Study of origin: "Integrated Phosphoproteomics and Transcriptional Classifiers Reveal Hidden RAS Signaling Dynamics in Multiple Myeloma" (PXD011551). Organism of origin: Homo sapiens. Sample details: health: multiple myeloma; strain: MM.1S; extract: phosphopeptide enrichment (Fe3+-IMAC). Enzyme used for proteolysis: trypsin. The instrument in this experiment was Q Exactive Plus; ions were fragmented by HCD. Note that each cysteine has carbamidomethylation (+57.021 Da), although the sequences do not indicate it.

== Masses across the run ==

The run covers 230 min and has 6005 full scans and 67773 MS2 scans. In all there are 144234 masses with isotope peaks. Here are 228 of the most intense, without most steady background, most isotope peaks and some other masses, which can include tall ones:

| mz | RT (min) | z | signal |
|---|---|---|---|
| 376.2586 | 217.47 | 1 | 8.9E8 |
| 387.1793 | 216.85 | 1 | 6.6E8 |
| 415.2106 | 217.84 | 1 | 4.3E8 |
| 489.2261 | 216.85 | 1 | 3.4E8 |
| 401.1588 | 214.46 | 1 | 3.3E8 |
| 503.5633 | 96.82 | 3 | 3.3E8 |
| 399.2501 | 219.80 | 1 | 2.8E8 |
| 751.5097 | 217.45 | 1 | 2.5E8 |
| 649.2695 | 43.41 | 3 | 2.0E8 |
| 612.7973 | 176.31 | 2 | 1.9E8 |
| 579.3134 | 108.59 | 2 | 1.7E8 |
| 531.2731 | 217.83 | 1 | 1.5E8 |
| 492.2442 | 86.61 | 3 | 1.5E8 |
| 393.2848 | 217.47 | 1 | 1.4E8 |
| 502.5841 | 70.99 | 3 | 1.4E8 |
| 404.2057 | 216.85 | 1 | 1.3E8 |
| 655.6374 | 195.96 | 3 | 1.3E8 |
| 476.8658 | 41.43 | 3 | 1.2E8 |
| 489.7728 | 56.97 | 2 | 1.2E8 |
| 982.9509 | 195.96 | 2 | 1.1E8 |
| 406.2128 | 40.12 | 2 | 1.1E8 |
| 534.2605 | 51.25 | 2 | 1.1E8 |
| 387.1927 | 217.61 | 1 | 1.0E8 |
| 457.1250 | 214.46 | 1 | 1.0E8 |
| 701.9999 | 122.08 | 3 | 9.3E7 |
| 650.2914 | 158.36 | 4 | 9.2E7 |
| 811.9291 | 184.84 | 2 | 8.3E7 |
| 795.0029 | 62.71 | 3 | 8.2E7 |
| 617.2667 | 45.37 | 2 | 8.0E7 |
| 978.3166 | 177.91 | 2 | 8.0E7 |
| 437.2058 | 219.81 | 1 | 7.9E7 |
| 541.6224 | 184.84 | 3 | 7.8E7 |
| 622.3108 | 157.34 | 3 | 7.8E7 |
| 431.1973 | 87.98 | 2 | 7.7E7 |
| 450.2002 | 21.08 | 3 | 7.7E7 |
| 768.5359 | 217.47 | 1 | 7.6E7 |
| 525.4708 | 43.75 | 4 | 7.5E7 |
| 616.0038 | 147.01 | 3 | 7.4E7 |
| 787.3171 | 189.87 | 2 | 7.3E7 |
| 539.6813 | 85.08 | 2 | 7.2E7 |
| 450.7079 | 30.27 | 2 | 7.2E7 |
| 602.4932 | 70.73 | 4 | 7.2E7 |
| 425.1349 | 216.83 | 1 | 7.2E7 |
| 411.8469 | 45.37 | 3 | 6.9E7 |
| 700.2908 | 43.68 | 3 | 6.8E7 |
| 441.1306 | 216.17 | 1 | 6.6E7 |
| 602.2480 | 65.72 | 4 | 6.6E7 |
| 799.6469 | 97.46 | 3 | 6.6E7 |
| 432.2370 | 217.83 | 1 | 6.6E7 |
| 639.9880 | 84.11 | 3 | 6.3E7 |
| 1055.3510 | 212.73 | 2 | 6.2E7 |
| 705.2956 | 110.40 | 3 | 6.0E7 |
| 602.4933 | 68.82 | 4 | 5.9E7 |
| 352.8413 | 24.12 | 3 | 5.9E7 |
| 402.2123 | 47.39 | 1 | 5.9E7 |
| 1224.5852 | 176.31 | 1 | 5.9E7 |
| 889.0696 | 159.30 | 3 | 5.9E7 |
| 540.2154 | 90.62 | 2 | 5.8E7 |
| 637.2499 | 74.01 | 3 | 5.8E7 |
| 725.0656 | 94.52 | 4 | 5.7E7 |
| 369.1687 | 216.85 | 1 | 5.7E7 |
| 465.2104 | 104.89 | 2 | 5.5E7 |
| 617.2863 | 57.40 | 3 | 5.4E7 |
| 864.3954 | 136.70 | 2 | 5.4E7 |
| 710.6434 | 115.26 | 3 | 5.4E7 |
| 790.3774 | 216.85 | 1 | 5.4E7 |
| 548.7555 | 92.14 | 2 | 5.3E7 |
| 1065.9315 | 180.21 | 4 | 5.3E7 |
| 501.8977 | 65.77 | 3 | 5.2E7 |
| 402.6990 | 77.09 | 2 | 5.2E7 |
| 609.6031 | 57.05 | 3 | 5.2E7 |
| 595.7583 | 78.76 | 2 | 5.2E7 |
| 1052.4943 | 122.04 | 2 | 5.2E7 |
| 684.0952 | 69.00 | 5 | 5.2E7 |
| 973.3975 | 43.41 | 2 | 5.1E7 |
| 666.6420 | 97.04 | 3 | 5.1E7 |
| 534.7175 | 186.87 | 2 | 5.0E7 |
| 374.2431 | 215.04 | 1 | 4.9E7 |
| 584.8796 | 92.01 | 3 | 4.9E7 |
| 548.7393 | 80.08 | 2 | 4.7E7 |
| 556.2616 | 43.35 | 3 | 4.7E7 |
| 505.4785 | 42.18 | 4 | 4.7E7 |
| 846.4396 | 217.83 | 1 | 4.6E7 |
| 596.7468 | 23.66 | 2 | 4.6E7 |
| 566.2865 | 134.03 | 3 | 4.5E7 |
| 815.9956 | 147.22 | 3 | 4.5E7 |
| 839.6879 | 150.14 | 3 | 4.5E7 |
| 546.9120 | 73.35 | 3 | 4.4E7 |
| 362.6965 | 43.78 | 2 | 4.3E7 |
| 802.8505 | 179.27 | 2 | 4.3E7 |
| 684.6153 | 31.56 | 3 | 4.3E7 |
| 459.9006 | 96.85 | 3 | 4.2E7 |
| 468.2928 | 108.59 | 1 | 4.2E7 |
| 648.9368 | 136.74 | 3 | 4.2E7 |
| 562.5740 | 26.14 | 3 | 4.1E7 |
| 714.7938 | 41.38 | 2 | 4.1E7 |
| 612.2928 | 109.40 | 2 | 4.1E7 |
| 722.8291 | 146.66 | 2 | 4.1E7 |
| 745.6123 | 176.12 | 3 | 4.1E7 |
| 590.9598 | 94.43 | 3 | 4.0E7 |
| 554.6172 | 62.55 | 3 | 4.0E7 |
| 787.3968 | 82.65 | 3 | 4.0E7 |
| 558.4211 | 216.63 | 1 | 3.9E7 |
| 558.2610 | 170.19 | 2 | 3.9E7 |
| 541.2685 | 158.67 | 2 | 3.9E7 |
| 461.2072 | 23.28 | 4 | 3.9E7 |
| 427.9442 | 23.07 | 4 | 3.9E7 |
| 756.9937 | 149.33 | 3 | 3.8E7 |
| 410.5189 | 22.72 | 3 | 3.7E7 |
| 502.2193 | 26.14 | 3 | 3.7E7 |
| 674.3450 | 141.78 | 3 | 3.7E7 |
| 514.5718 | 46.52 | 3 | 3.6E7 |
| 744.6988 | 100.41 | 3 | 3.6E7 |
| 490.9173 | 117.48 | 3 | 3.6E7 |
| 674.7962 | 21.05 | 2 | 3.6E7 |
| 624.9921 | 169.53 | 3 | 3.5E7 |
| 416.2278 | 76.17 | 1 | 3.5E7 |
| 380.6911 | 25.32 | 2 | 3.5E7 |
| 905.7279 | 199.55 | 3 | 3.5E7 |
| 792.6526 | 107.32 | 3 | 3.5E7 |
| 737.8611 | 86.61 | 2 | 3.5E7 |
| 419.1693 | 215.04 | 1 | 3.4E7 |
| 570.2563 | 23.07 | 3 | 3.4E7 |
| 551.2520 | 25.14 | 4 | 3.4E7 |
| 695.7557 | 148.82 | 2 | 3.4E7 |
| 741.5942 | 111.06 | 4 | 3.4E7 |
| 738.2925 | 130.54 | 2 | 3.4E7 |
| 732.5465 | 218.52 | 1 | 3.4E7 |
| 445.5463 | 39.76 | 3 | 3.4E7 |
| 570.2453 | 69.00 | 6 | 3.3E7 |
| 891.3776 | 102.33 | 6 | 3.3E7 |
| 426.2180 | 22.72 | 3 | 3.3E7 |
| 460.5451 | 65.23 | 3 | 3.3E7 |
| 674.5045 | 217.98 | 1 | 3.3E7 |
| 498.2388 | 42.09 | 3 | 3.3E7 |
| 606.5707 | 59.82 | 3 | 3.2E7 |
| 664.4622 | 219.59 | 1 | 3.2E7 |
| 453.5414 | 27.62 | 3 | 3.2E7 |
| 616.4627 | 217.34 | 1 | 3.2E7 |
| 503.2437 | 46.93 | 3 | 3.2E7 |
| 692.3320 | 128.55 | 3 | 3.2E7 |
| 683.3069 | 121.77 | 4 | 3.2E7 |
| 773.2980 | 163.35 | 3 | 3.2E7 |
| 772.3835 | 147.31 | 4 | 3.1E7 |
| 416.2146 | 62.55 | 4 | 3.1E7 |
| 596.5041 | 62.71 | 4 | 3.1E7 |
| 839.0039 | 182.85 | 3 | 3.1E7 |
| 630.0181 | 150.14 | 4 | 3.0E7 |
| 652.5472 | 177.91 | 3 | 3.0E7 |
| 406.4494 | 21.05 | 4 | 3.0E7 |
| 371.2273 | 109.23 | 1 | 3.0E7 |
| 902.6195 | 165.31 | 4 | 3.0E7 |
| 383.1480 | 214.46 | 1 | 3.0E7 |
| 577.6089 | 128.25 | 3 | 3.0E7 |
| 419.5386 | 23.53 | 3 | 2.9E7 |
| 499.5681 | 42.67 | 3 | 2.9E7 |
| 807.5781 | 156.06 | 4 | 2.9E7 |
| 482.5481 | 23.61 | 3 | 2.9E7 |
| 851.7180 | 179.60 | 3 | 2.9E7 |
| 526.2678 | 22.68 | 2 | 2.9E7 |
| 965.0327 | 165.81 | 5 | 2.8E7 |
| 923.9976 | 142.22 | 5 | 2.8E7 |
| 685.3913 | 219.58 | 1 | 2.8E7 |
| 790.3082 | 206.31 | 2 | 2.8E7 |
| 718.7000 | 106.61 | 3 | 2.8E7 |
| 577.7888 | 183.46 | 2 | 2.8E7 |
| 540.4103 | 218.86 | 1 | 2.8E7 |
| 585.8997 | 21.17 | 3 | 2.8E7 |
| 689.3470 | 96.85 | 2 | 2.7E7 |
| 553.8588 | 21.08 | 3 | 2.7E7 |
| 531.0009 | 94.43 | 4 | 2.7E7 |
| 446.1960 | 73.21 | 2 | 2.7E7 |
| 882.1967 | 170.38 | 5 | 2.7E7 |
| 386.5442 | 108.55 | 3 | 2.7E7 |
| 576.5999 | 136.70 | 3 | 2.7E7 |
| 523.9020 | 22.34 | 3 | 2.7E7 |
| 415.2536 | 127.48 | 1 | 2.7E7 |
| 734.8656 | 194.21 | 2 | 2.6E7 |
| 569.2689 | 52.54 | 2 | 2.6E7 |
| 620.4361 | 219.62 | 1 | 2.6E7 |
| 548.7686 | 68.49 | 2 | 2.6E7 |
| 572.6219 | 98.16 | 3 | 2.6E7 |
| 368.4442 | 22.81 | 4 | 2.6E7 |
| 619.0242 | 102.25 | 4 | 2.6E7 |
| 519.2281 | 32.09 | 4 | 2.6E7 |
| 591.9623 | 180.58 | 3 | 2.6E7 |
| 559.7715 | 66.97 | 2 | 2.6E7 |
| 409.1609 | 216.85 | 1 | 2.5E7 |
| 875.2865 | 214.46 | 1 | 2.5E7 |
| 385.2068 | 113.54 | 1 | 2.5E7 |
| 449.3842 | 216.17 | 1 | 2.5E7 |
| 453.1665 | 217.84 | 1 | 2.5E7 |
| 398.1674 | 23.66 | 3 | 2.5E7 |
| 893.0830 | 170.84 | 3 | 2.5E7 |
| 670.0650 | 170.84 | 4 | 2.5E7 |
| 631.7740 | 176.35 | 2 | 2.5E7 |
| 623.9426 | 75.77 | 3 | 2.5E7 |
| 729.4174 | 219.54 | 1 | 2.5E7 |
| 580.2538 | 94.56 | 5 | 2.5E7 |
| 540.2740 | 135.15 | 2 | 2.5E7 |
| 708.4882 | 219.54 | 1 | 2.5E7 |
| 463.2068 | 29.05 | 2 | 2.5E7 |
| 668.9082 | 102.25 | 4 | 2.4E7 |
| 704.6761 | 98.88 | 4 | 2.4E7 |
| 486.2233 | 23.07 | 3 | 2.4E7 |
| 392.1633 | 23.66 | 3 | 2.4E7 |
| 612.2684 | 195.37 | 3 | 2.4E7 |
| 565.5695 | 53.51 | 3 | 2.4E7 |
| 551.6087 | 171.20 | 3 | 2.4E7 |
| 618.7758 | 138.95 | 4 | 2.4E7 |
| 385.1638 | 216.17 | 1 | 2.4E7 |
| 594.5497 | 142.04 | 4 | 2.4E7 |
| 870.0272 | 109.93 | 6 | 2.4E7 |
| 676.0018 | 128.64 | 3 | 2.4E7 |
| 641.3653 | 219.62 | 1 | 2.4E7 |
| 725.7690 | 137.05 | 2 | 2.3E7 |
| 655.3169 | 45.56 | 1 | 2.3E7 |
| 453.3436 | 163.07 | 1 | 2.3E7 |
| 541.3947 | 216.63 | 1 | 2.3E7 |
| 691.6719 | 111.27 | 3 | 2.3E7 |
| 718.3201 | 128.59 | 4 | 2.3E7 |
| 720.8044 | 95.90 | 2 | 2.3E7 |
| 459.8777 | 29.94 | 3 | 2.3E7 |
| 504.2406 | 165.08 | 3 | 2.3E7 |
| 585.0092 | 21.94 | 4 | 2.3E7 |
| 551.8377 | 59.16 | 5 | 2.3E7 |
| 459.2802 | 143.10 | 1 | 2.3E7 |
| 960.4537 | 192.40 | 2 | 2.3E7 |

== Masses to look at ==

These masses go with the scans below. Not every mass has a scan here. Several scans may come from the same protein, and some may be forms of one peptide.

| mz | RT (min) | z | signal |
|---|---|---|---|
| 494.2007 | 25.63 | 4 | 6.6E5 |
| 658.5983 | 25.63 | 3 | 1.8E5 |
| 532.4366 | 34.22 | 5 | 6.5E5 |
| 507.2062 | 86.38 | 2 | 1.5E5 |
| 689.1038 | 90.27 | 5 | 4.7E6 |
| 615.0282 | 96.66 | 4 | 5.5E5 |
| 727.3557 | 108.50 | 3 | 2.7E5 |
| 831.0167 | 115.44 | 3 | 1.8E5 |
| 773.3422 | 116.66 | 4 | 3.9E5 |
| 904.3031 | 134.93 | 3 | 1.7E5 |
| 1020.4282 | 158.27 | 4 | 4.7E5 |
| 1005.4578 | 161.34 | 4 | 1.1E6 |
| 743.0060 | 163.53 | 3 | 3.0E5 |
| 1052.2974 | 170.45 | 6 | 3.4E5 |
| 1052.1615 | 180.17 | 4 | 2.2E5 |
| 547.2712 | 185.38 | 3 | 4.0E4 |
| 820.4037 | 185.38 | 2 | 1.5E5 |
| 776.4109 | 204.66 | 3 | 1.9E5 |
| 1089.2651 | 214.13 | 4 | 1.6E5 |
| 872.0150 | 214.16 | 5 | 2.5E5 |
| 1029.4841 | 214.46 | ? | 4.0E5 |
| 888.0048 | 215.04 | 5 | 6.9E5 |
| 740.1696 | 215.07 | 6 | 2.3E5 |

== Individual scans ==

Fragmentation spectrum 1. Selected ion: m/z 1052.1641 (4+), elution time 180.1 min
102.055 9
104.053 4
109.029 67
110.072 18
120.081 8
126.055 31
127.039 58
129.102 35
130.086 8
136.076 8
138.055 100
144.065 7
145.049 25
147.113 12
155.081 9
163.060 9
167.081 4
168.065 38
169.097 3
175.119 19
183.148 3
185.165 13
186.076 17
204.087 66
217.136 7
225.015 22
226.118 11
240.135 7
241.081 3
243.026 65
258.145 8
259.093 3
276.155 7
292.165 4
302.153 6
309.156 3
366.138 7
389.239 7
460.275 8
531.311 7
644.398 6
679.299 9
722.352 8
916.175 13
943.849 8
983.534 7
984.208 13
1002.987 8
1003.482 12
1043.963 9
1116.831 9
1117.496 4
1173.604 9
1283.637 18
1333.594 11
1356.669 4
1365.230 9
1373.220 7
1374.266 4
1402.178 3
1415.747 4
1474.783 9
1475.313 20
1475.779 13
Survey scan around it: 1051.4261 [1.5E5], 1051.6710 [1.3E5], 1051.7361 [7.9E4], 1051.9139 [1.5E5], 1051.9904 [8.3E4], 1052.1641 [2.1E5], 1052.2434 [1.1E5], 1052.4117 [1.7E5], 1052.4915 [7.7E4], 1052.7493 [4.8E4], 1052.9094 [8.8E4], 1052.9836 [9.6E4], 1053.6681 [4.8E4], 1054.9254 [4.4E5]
Peptide candidates: unassigned

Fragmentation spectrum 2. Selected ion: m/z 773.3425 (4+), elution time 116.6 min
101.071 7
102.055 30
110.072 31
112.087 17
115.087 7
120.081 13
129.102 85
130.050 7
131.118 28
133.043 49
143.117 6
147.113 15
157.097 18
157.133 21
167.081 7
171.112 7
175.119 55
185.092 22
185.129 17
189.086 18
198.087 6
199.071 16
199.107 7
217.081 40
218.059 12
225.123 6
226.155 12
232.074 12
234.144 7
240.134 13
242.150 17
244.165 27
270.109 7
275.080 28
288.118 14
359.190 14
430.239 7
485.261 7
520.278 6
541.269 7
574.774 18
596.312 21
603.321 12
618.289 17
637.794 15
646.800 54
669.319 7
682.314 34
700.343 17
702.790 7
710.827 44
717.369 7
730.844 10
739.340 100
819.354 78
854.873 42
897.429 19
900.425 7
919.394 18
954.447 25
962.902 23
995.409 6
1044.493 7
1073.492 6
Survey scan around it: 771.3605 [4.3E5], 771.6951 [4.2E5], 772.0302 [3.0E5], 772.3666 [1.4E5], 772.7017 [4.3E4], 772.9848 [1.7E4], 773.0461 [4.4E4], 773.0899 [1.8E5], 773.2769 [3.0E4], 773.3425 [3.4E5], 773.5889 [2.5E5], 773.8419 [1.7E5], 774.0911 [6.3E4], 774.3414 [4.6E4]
Peptide candidates:
* LQDSRS[+79.9663]LDGLSEACGGAGSSGSAESGAGGGRR with an M+1 precursor [0.50]
* LQDS[+79.9663]RSLDGLSEACGGAGSSGSAESGAGGGRR with an M+1 precursor [0.50]
Positional isomers that this scan does not fully resolve.
Peaks accounted for, taking the likeliest candidate: {"175.119": "y1", "717.369": "y8", "359.190": "y8^2", "574.774": "y13^2", "618.289": "y14^2", "646.800": "y15^2", "682.314": "y16^2", "710.827": "y17^2", "739.340": "y18^2", "819.354": "y19^2", "854.873": "y20^2", "919.394": "y21^2", "962.902": "y22^2", "242.150": "b2", "995.409": "b8", "485.261": "y5-NH3", "700.343": "y8-NH3", "900.425": "y10-NH3", "637.794": "y15-H2O^2", "225.123": "b2-NH3", "143.117": "int. GL-CO", "171.112": "int. GL", "189.086": "int. SE-CO", "199.071": "int. SE-H2O", "217.081": "int. SE", "218.059": "int. CG", "232.074": "int. AC", "270.109": "int. SEA-H2O", "275.080": "int. CGG", "288.118": "int. SEA", "101.071": "Q immonium", "102.055": "E immonium", "112.087": "R-NH3 immonium", "133.043": "C(cam) immonium"}

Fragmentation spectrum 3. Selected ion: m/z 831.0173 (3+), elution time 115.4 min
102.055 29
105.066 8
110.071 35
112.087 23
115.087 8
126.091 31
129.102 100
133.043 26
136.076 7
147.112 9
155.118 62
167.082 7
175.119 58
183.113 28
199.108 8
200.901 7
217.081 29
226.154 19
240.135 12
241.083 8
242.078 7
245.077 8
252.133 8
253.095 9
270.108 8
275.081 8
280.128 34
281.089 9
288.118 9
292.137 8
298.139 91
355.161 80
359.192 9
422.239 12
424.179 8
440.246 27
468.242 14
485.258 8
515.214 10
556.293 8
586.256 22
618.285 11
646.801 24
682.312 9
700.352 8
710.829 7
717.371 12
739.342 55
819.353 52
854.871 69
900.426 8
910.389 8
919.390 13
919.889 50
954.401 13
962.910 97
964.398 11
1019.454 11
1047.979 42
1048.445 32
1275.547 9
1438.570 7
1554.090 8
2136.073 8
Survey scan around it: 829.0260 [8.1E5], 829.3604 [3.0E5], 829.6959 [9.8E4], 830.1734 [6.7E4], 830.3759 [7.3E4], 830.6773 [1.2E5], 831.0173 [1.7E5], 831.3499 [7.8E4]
Peptide candidates:
* S[+79.9663]LDGLSEACGGAGSSGSAESGAGGGRR with an M+1 precursor [0.99]
Peaks accounted for: {"175.119": "y1", "717.371": "y8", "359.192": "y8^2", "618.285": "y14^2", "646.801": "y15^2", "682.312": "y16^2", "710.829": "y17^2", "739.342": "y18^2", "819.353": "y19^2", "854.871": "y20^2", "919.390": "y21^2", "962.910": "y22^2", "1019.454": "y23^2", "1047.979": "y24^2", "281.089": "b2", "485.258": "y5-NH3", "556.293": "y6-NH3", "700.352": "y8-NH3", "900.426": "y10-NH3", "1275.547": "y15-NH3", "910.389": "y21-H2O^2", "954.401": "y22-NH3^2", "183.113": "b2-H3PO4", "298.139": "b3-H3PO4", "355.161": "b4-H3PO4", "468.242": "b5-H3PO4", "253.095": "a2", "217.081": "int. SE", "270.108": "int. SEA-H2O", "275.081": "int. CGG", "288.118": "int. SEA", "102.055": "E immonium", "112.087": "R-NH3 immonium", "133.043": "C(cam) immonium", "919.889": "y21^2 13C"}

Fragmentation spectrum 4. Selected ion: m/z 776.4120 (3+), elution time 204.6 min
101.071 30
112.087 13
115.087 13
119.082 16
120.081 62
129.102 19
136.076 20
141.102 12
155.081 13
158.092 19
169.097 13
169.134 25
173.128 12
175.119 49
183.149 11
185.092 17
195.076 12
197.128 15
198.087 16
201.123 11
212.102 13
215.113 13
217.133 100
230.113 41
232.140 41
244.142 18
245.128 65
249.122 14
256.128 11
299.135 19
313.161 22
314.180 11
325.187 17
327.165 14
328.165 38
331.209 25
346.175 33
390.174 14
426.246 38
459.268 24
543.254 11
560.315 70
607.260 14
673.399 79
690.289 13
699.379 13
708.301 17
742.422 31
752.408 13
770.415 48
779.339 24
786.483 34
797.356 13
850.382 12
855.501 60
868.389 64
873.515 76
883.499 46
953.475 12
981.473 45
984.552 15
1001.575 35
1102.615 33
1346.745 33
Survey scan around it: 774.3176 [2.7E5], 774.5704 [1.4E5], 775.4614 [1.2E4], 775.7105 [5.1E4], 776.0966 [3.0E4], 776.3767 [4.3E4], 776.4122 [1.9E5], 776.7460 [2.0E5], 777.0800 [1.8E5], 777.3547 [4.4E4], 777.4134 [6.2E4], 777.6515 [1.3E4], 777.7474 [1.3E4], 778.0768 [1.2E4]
Peptide candidates:
* RSS[+79.9663]LTTAALPFTQSILTQVGR [0.80]
* RS[+79.9663]SLTTAALPFTQSILTQVGR [0.20]
Positional isomers that this scan does not fully resolve.
Peaks accounted for, taking the likeliest candidate: {"175.119": "y1", "232.140": "y2", "331.209": "y3", "459.268": "y4", "560.315": "y5", "673.399": "y6", "786.483": "y7", "873.515": "y8", "1001.575": "y9", "1102.615": "y10", "1346.745": "y12", "244.142": "b2", "797.356": "b7", "868.389": "b8", "981.473": "b9", "158.092": "y1-NH3", "215.113": "y2-NH3", "314.180": "y3-NH3", "855.501": "y8-H2O", "984.552": "y9-NH3", "313.161": "b3-H3PO4", "426.246": "b4-H3PO4", "607.260": "b5-H2O", "708.301": "b6-H2O", "699.379": "b7-H3PO4", "779.339": "b7-H2O", "390.174": "b7-H2O^2", "850.382": "b8-H2O", "883.499": "b9-H3PO4", "953.475": "a9", "173.128": "int. SI-CO", "201.123": "int. SI", "212.102": "int. TQ-H2O", "217.133": "int. PF-CO", "230.113": "int. TQ", "245.128": "int. PF", "249.122": "int. FT", "328.165": "int. PFT-H2O", "346.175": "int. PFT", "101.071": "Q immonium", "112.087": "R-NH3 immonium", "120.081": "F immonium"}

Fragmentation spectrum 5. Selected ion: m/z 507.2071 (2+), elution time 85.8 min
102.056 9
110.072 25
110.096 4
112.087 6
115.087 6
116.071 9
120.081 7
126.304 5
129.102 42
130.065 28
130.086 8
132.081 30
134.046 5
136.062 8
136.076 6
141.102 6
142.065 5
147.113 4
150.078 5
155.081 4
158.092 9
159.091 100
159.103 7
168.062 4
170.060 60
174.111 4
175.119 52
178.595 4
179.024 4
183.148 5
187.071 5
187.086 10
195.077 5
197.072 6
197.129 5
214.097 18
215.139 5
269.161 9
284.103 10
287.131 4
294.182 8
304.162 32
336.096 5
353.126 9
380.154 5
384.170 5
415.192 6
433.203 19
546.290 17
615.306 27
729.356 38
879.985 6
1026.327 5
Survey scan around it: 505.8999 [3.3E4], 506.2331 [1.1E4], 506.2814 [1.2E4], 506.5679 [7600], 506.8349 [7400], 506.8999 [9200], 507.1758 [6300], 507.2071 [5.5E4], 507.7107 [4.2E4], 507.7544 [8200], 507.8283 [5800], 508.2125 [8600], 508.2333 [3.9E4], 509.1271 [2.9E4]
Peptide candidates:
* WNS[+79.9663]IEER [0.99]
Peaks accounted for: {"175.119": "y1", "304.162": "y2", "433.203": "y3", "546.290": "y4", "158.092": "y1-NH3", "287.131": "y2-NH3", "415.192": "y3-H2O", "615.306": "y5-H3PO4", "729.356": "y6-H3PO4", "284.103": "b2-NH3", "102.056": "E immonium", "112.087": "R-NH3 immonium", "159.091": "W immonium"}

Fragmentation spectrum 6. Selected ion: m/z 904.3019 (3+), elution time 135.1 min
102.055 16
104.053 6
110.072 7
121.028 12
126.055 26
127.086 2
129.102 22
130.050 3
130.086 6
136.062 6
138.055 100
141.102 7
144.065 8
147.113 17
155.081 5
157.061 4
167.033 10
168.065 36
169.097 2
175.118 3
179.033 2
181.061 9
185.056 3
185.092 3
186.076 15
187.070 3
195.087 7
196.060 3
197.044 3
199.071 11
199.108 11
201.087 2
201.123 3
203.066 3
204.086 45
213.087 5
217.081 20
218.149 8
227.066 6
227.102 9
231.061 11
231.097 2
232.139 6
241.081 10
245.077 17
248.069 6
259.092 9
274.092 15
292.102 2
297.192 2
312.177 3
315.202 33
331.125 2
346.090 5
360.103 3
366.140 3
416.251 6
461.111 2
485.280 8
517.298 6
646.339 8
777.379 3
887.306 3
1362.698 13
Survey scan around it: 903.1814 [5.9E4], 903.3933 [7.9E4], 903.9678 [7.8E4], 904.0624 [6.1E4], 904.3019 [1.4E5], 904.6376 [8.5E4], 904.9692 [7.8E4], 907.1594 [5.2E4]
Peptide candidates: no peptide assigned

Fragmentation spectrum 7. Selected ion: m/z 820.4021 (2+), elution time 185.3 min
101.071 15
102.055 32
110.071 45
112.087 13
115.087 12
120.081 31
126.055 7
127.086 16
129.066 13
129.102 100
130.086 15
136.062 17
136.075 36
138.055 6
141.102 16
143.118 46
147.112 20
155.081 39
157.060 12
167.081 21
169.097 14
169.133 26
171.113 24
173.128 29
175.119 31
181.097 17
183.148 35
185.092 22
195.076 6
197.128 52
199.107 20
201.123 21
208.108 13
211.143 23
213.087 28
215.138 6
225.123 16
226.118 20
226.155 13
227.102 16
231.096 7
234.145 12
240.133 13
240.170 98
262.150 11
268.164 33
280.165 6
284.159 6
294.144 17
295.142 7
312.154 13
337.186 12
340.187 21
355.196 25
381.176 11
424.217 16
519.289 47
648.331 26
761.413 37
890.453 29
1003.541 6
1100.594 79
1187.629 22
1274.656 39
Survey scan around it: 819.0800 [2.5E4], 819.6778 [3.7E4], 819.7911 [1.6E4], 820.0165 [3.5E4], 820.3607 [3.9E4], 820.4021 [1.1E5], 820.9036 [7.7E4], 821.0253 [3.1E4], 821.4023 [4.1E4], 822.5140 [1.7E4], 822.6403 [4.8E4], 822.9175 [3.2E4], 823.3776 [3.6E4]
Peptide candidates:
* AT[+79.9663]ISSPLELEGTVSR [0.98]
Peaks accounted for: {"175.119": "y1", "262.150": "y2", "519.289": "y5", "648.331": "y6", "761.413": "y7", "890.453": "y8", "1003.541": "y9", "1100.594": "y10", "1187.629": "y11", "1274.656": "y12", "155.081": "b2-H3PO4", "268.164": "b3-H3PO4", "355.196": "b4-H3PO4", "340.187": "int. PLE", "102.055": "E immonium", "112.087": "R-NH3 immonium"}

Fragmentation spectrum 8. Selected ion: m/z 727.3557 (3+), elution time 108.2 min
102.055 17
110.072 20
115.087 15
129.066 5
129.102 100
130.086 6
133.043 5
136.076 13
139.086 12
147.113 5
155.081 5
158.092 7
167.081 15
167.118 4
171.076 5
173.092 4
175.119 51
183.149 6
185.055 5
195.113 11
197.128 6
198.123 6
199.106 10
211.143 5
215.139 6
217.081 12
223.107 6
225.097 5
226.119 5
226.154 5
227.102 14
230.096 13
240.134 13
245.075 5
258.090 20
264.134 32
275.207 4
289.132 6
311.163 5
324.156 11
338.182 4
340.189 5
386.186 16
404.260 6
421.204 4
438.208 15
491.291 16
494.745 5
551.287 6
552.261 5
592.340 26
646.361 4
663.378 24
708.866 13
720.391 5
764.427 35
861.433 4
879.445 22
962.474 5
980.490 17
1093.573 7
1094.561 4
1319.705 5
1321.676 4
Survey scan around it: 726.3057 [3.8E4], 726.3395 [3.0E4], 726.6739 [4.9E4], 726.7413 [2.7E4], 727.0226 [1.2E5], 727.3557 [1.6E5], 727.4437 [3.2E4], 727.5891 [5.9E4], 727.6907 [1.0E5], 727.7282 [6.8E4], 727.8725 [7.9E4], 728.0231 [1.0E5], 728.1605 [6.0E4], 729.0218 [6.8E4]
Peptide candidates: unidentified

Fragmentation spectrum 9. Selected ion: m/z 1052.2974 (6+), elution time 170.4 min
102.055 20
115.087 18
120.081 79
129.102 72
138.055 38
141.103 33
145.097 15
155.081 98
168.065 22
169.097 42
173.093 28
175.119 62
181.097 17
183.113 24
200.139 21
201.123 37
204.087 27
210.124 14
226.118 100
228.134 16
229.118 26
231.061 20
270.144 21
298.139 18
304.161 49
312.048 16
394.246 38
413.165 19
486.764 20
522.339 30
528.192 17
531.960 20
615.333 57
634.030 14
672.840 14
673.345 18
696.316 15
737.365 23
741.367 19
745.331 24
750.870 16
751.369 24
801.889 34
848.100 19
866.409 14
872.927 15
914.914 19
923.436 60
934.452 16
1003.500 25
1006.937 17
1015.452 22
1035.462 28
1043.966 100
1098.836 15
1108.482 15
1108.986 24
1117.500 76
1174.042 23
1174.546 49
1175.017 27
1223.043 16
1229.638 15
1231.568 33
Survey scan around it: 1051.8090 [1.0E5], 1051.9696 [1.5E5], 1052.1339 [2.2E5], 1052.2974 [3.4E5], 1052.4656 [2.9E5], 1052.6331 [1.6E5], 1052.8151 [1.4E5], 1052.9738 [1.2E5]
Peptide candidates: not identified

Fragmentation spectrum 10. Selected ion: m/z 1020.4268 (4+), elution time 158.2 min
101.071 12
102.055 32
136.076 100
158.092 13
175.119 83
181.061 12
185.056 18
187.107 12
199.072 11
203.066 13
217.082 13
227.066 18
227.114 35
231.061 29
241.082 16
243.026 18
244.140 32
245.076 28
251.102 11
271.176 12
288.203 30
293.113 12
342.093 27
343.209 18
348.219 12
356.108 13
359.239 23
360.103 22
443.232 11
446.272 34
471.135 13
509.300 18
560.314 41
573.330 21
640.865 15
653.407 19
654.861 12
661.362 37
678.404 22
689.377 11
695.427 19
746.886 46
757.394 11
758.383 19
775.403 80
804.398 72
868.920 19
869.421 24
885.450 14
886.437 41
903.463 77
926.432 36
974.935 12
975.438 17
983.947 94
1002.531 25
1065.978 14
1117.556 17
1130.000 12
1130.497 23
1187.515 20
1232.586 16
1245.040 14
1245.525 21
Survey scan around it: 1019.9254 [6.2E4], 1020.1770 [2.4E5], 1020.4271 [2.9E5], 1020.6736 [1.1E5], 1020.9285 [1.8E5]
Peptide candidates:
* SRVPVRPPQQYS[+79.9663]DDEDDYEDDEEDDVQNTNSALR with an M+2 precursor [0.99]
Peaks accounted for: {"175.119": "y1", "288.203": "y2", "359.239": "y3", "446.272": "y4", "560.314": "y5", "661.362": "y6", "775.403": "y7", "903.463": "y8", "1002.531": "y9", "1117.556": "y10", "1232.586": "y11", "244.140": "b2", "343.209": "b3", "695.427": "b6", "348.219": "b6^2", "509.300": "b9^2", "573.330": "b10^2", "654.861": "b11^2", "158.092": "y1-NH3", "271.176": "y2-NH3", "757.394": "y7-H2O", "758.383": "y7-NH3", "885.450": "y8-H2O", "886.437": "y8-NH3", "443.232": "y8-H2O^2", "227.114": "b2-NH3", "678.404": "b6-NH3", "689.377": "b12-H3PO4^2", "746.886": "b13-H3PO4^2", "804.398": "b14-H3PO4^2", "868.920": "b15-H3PO4^2", "926.432": "b16-H3PO4^2", "983.947": "b17-H3PO4^2", "1130.000": "b19-H3PO4^2", "1187.515": "b20-H3PO4^2", "203.066": "int. DD-CO", "217.082": "int. DE-CO", "227.066": "int. DE-H2O", "231.061": "int. DD", "245.076": "int. DE", "293.113": "int. YE", "342.093": "int. DDE-H2O", "360.103": "int. DDE", "101.071": "Q immonium", "102.055": "E immonium", "136.076": "Y immonium", "869.421": "b15-H3PO4^2 13C", "1130.497": "b19-H3PO4^2 13C"}

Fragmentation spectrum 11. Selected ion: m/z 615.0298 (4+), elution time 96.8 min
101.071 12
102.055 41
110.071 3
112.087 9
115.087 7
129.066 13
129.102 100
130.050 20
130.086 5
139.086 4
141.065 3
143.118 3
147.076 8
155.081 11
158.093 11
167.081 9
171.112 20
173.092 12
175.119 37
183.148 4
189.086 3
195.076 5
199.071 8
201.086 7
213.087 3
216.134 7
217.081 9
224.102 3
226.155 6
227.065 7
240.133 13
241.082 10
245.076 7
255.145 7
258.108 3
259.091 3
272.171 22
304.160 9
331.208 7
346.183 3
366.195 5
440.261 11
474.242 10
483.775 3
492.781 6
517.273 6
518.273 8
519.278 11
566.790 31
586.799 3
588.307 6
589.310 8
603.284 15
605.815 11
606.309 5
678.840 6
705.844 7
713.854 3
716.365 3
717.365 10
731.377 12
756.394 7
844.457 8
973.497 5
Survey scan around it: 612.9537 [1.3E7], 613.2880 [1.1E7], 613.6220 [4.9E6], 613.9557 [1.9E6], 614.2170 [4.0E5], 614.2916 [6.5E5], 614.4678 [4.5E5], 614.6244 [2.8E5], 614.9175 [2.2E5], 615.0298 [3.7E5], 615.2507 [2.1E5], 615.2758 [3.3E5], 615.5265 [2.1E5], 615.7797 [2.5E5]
Peptide candidates:
* LGAGGGS[+79.9663]PEKS[+79.9663]PSAQELKEQGNR [0.80]
Peaks accounted for: {"175.119": "y1", "346.183": "y3", "474.242": "y4", "603.284": "y5", "731.377": "y6", "366.195": "y6^2", "844.457": "y7", "973.497": "y8", "586.799": "y10^2", "678.840": "y12^2", "171.112": "b2", "158.093": "y1-NH3", "143.118": "a2", "101.071": "Q immonium", "102.055": "E immonium", "112.087": "R-NH3 immonium"}

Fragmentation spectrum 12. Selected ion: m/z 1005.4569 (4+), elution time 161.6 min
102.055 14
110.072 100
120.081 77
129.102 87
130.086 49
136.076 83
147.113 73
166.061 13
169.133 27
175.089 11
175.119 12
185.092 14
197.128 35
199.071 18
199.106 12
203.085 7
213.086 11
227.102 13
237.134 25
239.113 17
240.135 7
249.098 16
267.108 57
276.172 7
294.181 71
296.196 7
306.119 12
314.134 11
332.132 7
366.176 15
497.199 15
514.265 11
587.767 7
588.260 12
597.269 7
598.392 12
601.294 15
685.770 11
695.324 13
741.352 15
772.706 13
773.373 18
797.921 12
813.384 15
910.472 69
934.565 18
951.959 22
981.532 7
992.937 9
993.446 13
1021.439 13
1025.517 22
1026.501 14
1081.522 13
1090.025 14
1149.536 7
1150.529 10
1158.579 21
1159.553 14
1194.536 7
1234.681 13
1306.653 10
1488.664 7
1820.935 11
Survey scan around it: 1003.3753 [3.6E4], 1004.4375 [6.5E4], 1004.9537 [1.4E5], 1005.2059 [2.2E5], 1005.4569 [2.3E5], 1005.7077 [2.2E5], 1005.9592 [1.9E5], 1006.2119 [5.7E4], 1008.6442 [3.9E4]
Peptide candidates: no peptide assigned

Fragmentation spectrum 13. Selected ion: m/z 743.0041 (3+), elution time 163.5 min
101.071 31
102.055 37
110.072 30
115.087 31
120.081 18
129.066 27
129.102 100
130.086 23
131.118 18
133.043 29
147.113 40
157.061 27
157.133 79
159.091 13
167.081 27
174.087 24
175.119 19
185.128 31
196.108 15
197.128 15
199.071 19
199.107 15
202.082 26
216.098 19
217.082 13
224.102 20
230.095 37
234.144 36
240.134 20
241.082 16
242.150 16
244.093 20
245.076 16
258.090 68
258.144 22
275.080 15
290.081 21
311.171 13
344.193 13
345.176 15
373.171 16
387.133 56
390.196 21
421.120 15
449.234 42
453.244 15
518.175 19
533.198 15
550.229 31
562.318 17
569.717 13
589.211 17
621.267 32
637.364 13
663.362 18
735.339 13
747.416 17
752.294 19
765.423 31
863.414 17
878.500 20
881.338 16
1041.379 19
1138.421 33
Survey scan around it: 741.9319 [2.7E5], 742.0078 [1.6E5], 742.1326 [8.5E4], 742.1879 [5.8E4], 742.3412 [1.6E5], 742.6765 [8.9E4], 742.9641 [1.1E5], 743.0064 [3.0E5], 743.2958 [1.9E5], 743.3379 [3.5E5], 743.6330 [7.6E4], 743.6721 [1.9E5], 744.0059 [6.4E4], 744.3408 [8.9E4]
Peptide candidates:
* ALGS[+79.9663]PTKQLLPCEMACNEK [0.90]
* ALGSPT[+79.9663]KQLLPCEMACNEK [0.05]
Positional isomers that this scan does not fully resolve.
Peaks accounted for, taking the likeliest candidate: {"147.113": "y1", "390.196": "y3", "550.229": "y4", "621.267": "y5", "752.294": "y6", "881.338": "y7", "1041.379": "y8", "1138.421": "y9", "569.717": "y9^2", "185.128": "b2", "242.150": "b3", "735.339": "b7", "863.414": "b8", "129.102": "y1-H2O", "130.086": "y1-NH3", "258.144": "y2-H2O", "373.171": "y3-NH3", "533.198": "y4-NH3", "311.171": "b4-H3PO4", "637.364": "b7-H3PO4", "765.423": "b8-H3PO4", "878.500": "b9-H3PO4", "157.133": "a2", "387.133": "int. PCE", "421.120": "int. CEM", "518.175": "int. PCEM", "589.211": "int. PCEMA", "101.071": "Q immonium", "102.055": "E immonium", "133.043": "C(cam) immonium"}

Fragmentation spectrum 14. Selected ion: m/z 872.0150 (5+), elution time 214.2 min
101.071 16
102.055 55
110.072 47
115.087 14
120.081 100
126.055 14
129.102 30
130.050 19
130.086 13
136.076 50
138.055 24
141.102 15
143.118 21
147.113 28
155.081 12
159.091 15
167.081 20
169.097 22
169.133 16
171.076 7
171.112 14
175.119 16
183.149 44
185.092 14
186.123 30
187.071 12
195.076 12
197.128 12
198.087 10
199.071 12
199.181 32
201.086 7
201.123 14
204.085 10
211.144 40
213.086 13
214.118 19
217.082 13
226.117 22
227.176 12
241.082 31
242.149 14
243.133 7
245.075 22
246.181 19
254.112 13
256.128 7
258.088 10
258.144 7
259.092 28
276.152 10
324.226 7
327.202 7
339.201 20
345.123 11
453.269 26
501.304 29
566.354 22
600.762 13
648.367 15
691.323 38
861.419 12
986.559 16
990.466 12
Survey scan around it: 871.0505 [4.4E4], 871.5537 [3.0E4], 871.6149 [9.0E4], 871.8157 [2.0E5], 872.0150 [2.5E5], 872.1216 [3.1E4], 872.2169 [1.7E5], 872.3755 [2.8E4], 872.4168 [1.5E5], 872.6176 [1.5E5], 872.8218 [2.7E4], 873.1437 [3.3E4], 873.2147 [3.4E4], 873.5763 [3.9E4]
Peptide candidates:
* IIPLLELPS[+79.9663]VSEDDSEEEFFDAPCSPLEEPLQFPTGVK with an M+2 precursor [0.15]
* IIPLLELPSVSEDDSEEEFFDAPCS[+79.9663]PLEEPLQFPTGVK with an M+2 precursor [0.10]
* IIPLLELPSVS[+79.9663]EDDSEEEFFDAPCSPLEEPLQFPTGVK with an M+2 precursor [0.05]
Positional isomers that this scan does not fully resolve.
Peaks accounted for, taking the likeliest candidate: {"147.113": "y1", "246.181": "y2", "501.304": "y5", "648.367": "y6", "986.559": "y9", "227.176": "b2", "324.226": "b3", "129.102": "y1-H2O", "130.086": "y1-NH3", "242.149": "y5-H2O^2", "199.181": "a2", "256.128": "int. PTG", "258.144": "int. TGV", "339.201": "int. PLQ", "345.123": "int. PCS", "453.269": "int. PLLE", "566.354": "int. PLLEL", "101.071": "Q immonium", "102.055": "E immonium", "120.081": "F immonium"}

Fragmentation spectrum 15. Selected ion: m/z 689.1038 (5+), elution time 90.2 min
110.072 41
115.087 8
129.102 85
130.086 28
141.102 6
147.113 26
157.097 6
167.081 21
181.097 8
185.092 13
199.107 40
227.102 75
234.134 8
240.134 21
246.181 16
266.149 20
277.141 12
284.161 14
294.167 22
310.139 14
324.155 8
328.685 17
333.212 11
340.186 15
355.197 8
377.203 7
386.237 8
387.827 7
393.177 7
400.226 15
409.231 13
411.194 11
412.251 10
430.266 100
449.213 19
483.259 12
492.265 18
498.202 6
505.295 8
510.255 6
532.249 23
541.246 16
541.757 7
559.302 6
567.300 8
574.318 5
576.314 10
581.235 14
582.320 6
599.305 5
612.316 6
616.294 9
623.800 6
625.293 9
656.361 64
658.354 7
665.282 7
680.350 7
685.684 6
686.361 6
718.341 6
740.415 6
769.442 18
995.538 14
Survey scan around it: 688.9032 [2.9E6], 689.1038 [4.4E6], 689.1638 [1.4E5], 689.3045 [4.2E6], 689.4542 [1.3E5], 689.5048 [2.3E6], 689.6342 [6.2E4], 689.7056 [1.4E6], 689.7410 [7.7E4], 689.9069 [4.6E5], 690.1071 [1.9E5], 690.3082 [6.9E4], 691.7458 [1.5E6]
Peptide candidates: no confident match

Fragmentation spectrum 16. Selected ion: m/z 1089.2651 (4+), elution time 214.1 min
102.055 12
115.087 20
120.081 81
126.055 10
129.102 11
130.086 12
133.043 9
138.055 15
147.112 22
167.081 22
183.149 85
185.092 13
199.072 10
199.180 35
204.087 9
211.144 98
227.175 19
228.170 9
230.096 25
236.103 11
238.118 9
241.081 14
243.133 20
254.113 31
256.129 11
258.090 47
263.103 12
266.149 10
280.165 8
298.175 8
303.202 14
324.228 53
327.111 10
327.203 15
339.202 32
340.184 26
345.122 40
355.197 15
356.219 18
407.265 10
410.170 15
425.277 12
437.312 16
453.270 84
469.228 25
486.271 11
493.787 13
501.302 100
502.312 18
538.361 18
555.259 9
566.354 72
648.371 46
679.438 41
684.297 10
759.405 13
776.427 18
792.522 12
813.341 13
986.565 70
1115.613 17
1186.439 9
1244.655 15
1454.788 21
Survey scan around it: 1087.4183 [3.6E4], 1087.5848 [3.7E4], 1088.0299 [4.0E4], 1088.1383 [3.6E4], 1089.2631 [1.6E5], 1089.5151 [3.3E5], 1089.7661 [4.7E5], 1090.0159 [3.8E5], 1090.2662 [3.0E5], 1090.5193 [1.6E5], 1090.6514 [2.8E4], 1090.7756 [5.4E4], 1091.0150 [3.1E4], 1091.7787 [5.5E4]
Peptide candidates:
* IIPLLELPS[+79.9663]VSEDDSEEEFFDAPCSPLEEPLQFPTGVK [0.35]
* IIPLLELPSVSEDDSEEEFFDAPCS[+79.9663]PLEEPLQFPTGVK [0.25]
* IIPLLELPSVS[+79.9663]EDDSEEEFFDAPCSPLEEPLQFPTGVK [0.15]
* IIPLLELPSVSEDDS[+79.9663]EEEFFDAPCSPLEEPLQFPTGVK [0.10]
Positional isomers that this scan does not fully resolve.
Peaks accounted for, taking the likeliest candidate: {"147.112": "y1", "303.202": "y3", "501.302": "y5", "648.371": "y6", "776.427": "y7", "986.565": "y9", "493.787": "y9^2", "1115.613": "y10", "1244.655": "y11", "1454.788": "y13", "227.175": "b2", "324.228": "b3", "437.312": "b4", "679.438": "b6", "792.522": "b7", "129.102": "y1-H2O", "130.086": "y1-NH3", "228.170": "y2-H2O", "759.405": "y7-NH3", "199.180": "a2", "238.118": "int. PTG-H2O", "256.129": "int. PTG", "280.165": "int. SPL-H2O", "298.175": "int. SPL", "327.111": "int. PCS-H2O", "339.202": "int. PLQ", "340.184": "int. ELP", "345.122": "int. PCS", "355.197": "int. PTGV", "356.219": "int. LLE", "410.170": "int. FFD", "453.270": "int. PLLE", "469.228": "int. PLEE", "486.271": "int. PLQF", "555.259": "int. PCSPL", "566.354": "int. PLLEL", "684.297": "int. PCSPLE", "102.055": "E immonium", "120.081": "F immonium", "133.043": "C(cam) immonium"}

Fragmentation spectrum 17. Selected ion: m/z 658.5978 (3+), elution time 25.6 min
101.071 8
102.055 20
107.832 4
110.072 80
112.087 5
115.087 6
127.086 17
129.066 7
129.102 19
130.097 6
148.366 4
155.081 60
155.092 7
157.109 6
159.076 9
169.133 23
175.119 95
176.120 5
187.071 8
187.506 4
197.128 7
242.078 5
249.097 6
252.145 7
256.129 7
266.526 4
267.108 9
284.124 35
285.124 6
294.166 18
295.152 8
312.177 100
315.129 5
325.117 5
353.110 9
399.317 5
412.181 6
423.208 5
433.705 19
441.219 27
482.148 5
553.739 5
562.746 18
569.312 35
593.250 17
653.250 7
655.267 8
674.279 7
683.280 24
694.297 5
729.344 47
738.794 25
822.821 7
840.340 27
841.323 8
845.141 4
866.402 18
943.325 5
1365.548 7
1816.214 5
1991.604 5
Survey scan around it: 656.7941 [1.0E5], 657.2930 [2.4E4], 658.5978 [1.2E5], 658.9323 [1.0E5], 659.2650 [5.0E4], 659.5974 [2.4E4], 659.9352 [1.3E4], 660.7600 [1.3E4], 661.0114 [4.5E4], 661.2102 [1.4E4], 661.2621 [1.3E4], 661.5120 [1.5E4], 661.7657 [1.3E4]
Peptide candidates:
* VPGEQGS[+79.9663]DEEHCKEHR [0.99]
Peaks accounted for: {"175.119": "y1", "312.177": "y2", "441.219": "y3", "569.312": "y4", "729.344": "y5", "866.402": "y6", "433.705": "y6^2", "562.746": "y8^2", "197.128": "b2", "157.109": "y1-H2O", "294.166": "y2-H2O", "295.152": "y2-NH3", "423.208": "y3-H2O", "553.739": "y8-H2O^2", "1365.548": "y11-H3PO4", "683.280": "y11-H3PO4^2", "840.340": "y14-H3PO4^2", "169.133": "a2", "127.086": "int. PG-CO", "155.081": "int. PG", "159.076": "int. GE-CO", "187.071": "int. GE", "249.097": "int. EH-H2O", "267.108": "int. EH", "284.124": "int. PGE", "315.129": "int. GEQ", "412.181": "int. PGEQ", "101.071": "Q immonium", "102.055": "E immonium", "110.072": "H immonium", "112.087": "R-NH3 immonium", "176.120": "y1 13C"}

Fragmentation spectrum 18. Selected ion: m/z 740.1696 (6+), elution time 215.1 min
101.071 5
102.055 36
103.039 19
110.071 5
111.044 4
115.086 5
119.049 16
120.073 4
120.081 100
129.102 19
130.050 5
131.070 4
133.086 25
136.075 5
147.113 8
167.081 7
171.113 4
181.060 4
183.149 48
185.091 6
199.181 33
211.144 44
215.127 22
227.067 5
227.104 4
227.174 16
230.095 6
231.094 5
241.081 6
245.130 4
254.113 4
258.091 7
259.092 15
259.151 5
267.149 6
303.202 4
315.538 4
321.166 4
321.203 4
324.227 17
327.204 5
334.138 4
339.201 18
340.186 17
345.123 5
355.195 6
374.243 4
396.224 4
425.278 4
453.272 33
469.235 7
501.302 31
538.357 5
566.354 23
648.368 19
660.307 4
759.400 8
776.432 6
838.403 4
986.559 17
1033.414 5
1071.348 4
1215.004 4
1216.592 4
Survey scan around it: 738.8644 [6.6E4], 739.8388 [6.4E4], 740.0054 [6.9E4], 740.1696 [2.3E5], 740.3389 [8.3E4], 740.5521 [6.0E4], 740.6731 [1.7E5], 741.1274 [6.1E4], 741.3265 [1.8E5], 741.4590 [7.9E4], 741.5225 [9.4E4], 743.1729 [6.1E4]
Peptide candidates:
* IIPLLELPS[+79.9663]VSEDDSEEEFFDAPCS[+79.9663]PLEEPLQFPTGVK with an M+2 precursor [0.30]
* IIPLLELPSVS[+79.9663]EDDSEEEFFDAPCS[+79.9663]PLEEPLQFPTGVK with an M+2 precursor [0.15]
* IIPLLELPSVSEDDS[+79.9663]EEEFFDAPCS[+79.9663]PLEEPLQFPTGVK with an M+2 precursor [0.10]
Positional isomers that this scan does not fully resolve.
Peaks accounted for, taking the likeliest candidate: {"147.113": "y1", "303.202": "y3", "501.302": "y5", "648.368": "y6", "776.432": "y7", "986.559": "y9", "227.174": "b2", "324.227": "b3", "129.102": "y1-H2O", "759.400": "y7-NH3", "199.181": "a2", "334.138": "int. FDA", "339.201": "int. PLQ", "340.186": "int. ELP", "355.195": "int. PTGV", "453.272": "int. PLLE", "566.354": "int. PLLEL", "101.071": "Q immonium", "102.055": "E immonium", "120.081": "F immonium"}

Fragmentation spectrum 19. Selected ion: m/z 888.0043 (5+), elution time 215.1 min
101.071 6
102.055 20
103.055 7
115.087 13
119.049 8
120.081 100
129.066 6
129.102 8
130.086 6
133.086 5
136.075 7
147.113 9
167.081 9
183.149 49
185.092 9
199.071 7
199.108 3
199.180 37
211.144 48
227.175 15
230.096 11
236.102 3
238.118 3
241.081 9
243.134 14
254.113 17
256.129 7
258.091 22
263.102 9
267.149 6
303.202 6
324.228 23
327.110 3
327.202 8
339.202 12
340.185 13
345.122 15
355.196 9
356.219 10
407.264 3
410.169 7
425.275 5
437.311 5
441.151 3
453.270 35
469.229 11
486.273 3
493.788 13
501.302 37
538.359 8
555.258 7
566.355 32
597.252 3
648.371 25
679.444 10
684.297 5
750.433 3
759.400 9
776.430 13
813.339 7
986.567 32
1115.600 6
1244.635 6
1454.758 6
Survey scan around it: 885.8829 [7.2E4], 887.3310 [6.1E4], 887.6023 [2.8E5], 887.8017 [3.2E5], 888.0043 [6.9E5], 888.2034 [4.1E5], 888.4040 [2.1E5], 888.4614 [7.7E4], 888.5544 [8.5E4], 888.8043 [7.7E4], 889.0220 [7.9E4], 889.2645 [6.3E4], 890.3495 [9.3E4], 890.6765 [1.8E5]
Peptide candidates:
* IIPLLELPS[+79.9663]VSEDDSEEEFFDAPCS[+79.9663]PLEEPLQFPTGVK with an M+2 precursor [0.45]
* IIPLLELPSVS[+79.9663]EDDSEEEFFDAPCS[+79.9663]PLEEPLQFPTGVK with an M+2 precursor [0.20]
* IIPLLELPSVSEDDS[+79.9663]EEEFFDAPCS[+79.9663]PLEEPLQFPTGVK with an M+2 precursor [0.15]
Positional isomers that this scan does not fully resolve.
Peaks accounted for, taking the likeliest candidate: {"147.113": "y1", "303.202": "y3", "501.302": "y5", "648.371": "y6", "776.430": "y7", "986.567": "y9", "493.788": "y9^2", "1115.600": "y10", "227.175": "b2", "324.228": "b3", "437.311": "b4", "679.444": "b6", "129.102": "y1-H2O", "130.086": "y1-NH3", "759.400": "y7-NH3", "199.180": "a2", "183.149": "int. IP-CO", "199.108": "int. PT", "211.144": "int. IP", "230.096": "int. PC-CO", "238.118": "int. PTG-H2O", "243.134": "int. LE", "256.129": "int. PTG", "258.091": "int. PC", "263.102": "int. FD", "339.202": "int. PLQ", "340.185": "int. ELP", "355.196": "int. PTGV", "356.219": "int. LLE", "410.169": "int. FFD", "453.270": "int. PLLE", "469.229": "int. PLEE", "486.273": "int. PLQF", "566.355": "int. PLLEL", "101.071": "Q immonium", "102.055": "E immonium", "120.081": "F immonium"}

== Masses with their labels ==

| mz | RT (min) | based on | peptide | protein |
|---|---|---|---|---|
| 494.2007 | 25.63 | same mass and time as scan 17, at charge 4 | VPGEQGS[+79.9663]DEEHCKEHR | TIMELESS |
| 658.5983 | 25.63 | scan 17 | VPGEQGS[+79.9663]DEEHCKEHR | TIMELESS |
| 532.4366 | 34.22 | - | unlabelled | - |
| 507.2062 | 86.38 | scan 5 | WNS[+79.9663]IEER | STUB1 |
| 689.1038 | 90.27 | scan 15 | unlabelled | - |
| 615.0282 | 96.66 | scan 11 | LGAGGGS[+79.9663]PEKS[+79.9663]PSAQELKEQGNR (uncertain) | STUB1, if the peptide is right |
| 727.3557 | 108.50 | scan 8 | unlabelled | - |
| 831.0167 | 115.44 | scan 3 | S[+79.9663]LDGLSEACGGAGSSGSAESGAGGGRR with an M+1 precursor | BORCS6 |
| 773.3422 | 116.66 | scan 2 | LQDSRS[+79.9663]LDGLSEACGGAGSSGSAESGAGGGRR with an M+1 precursor (site uncertain) | BORCS6 |
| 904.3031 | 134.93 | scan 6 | unlabelled | - |
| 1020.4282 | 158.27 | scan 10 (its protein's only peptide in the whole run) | SRVPVRPPQQYS[+79.9663]DDEDDYEDDEEDDVQNTNSALR with an M+2 precursor | BAP1 (rests on one peptide) |
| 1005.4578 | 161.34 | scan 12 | unlabelled | - |
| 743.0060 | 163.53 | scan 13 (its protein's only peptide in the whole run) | ALGS[+79.9663]PTKQLLPCEMACNEK (site uncertain) | NANS (rests on one peptide) |
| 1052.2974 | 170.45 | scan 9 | unlabelled | - |
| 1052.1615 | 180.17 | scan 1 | unlabelled | - |
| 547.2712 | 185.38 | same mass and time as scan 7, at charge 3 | AT[+79.9663]ISSPLELEGTVSR | BORCS6 |
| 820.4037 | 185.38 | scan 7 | AT[+79.9663]ISSPLELEGTVSR | BORCS6 |
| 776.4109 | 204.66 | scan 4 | RSS[+79.9663]LTTAALPFTQSILTQVGR (site uncertain) | TBC1D25 |
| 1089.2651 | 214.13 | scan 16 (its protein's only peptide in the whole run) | IIPLLELPS[+79.9663]VSEDDSEEEFFDAPCSPLEEPLQFPTGVK (site uncertain) | VPS13A (rests on one peptide) |
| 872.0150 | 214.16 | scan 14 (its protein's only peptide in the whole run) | IIPLLELPS[+79.9663]VSEDDSEEEFFDAPCSPLEEPLQFPTGVK with an M+2 precursor (only a guess) | VPS13A, if the peptide is right (rests on one peptide) |
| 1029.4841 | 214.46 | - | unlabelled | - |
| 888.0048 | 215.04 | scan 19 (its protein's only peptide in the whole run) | IIPLLELPS[+79.9663]VSEDDSEEEFFDAPCS[+79.9663]PLEEPLQFPTGVK with an M+2 precursor (only a guess) | VPS13A, if the peptide is right (rests on one peptide) |
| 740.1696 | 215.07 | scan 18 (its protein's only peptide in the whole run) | IIPLLELPS[+79.9663]VSEDDSEEEFFDAPCS[+79.9663]PLEEPLQFPTGVK with an M+2 precursor (only a guess) | VPS13A, if the peptide is right (rests on one peptide) |

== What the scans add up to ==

- Scans 2, 3 and 7: 3 peptides of BLOC-1-related complex subunit 6 (BORCS6, Q96GS4). These scans cover residues 163-209 of its 357 residues.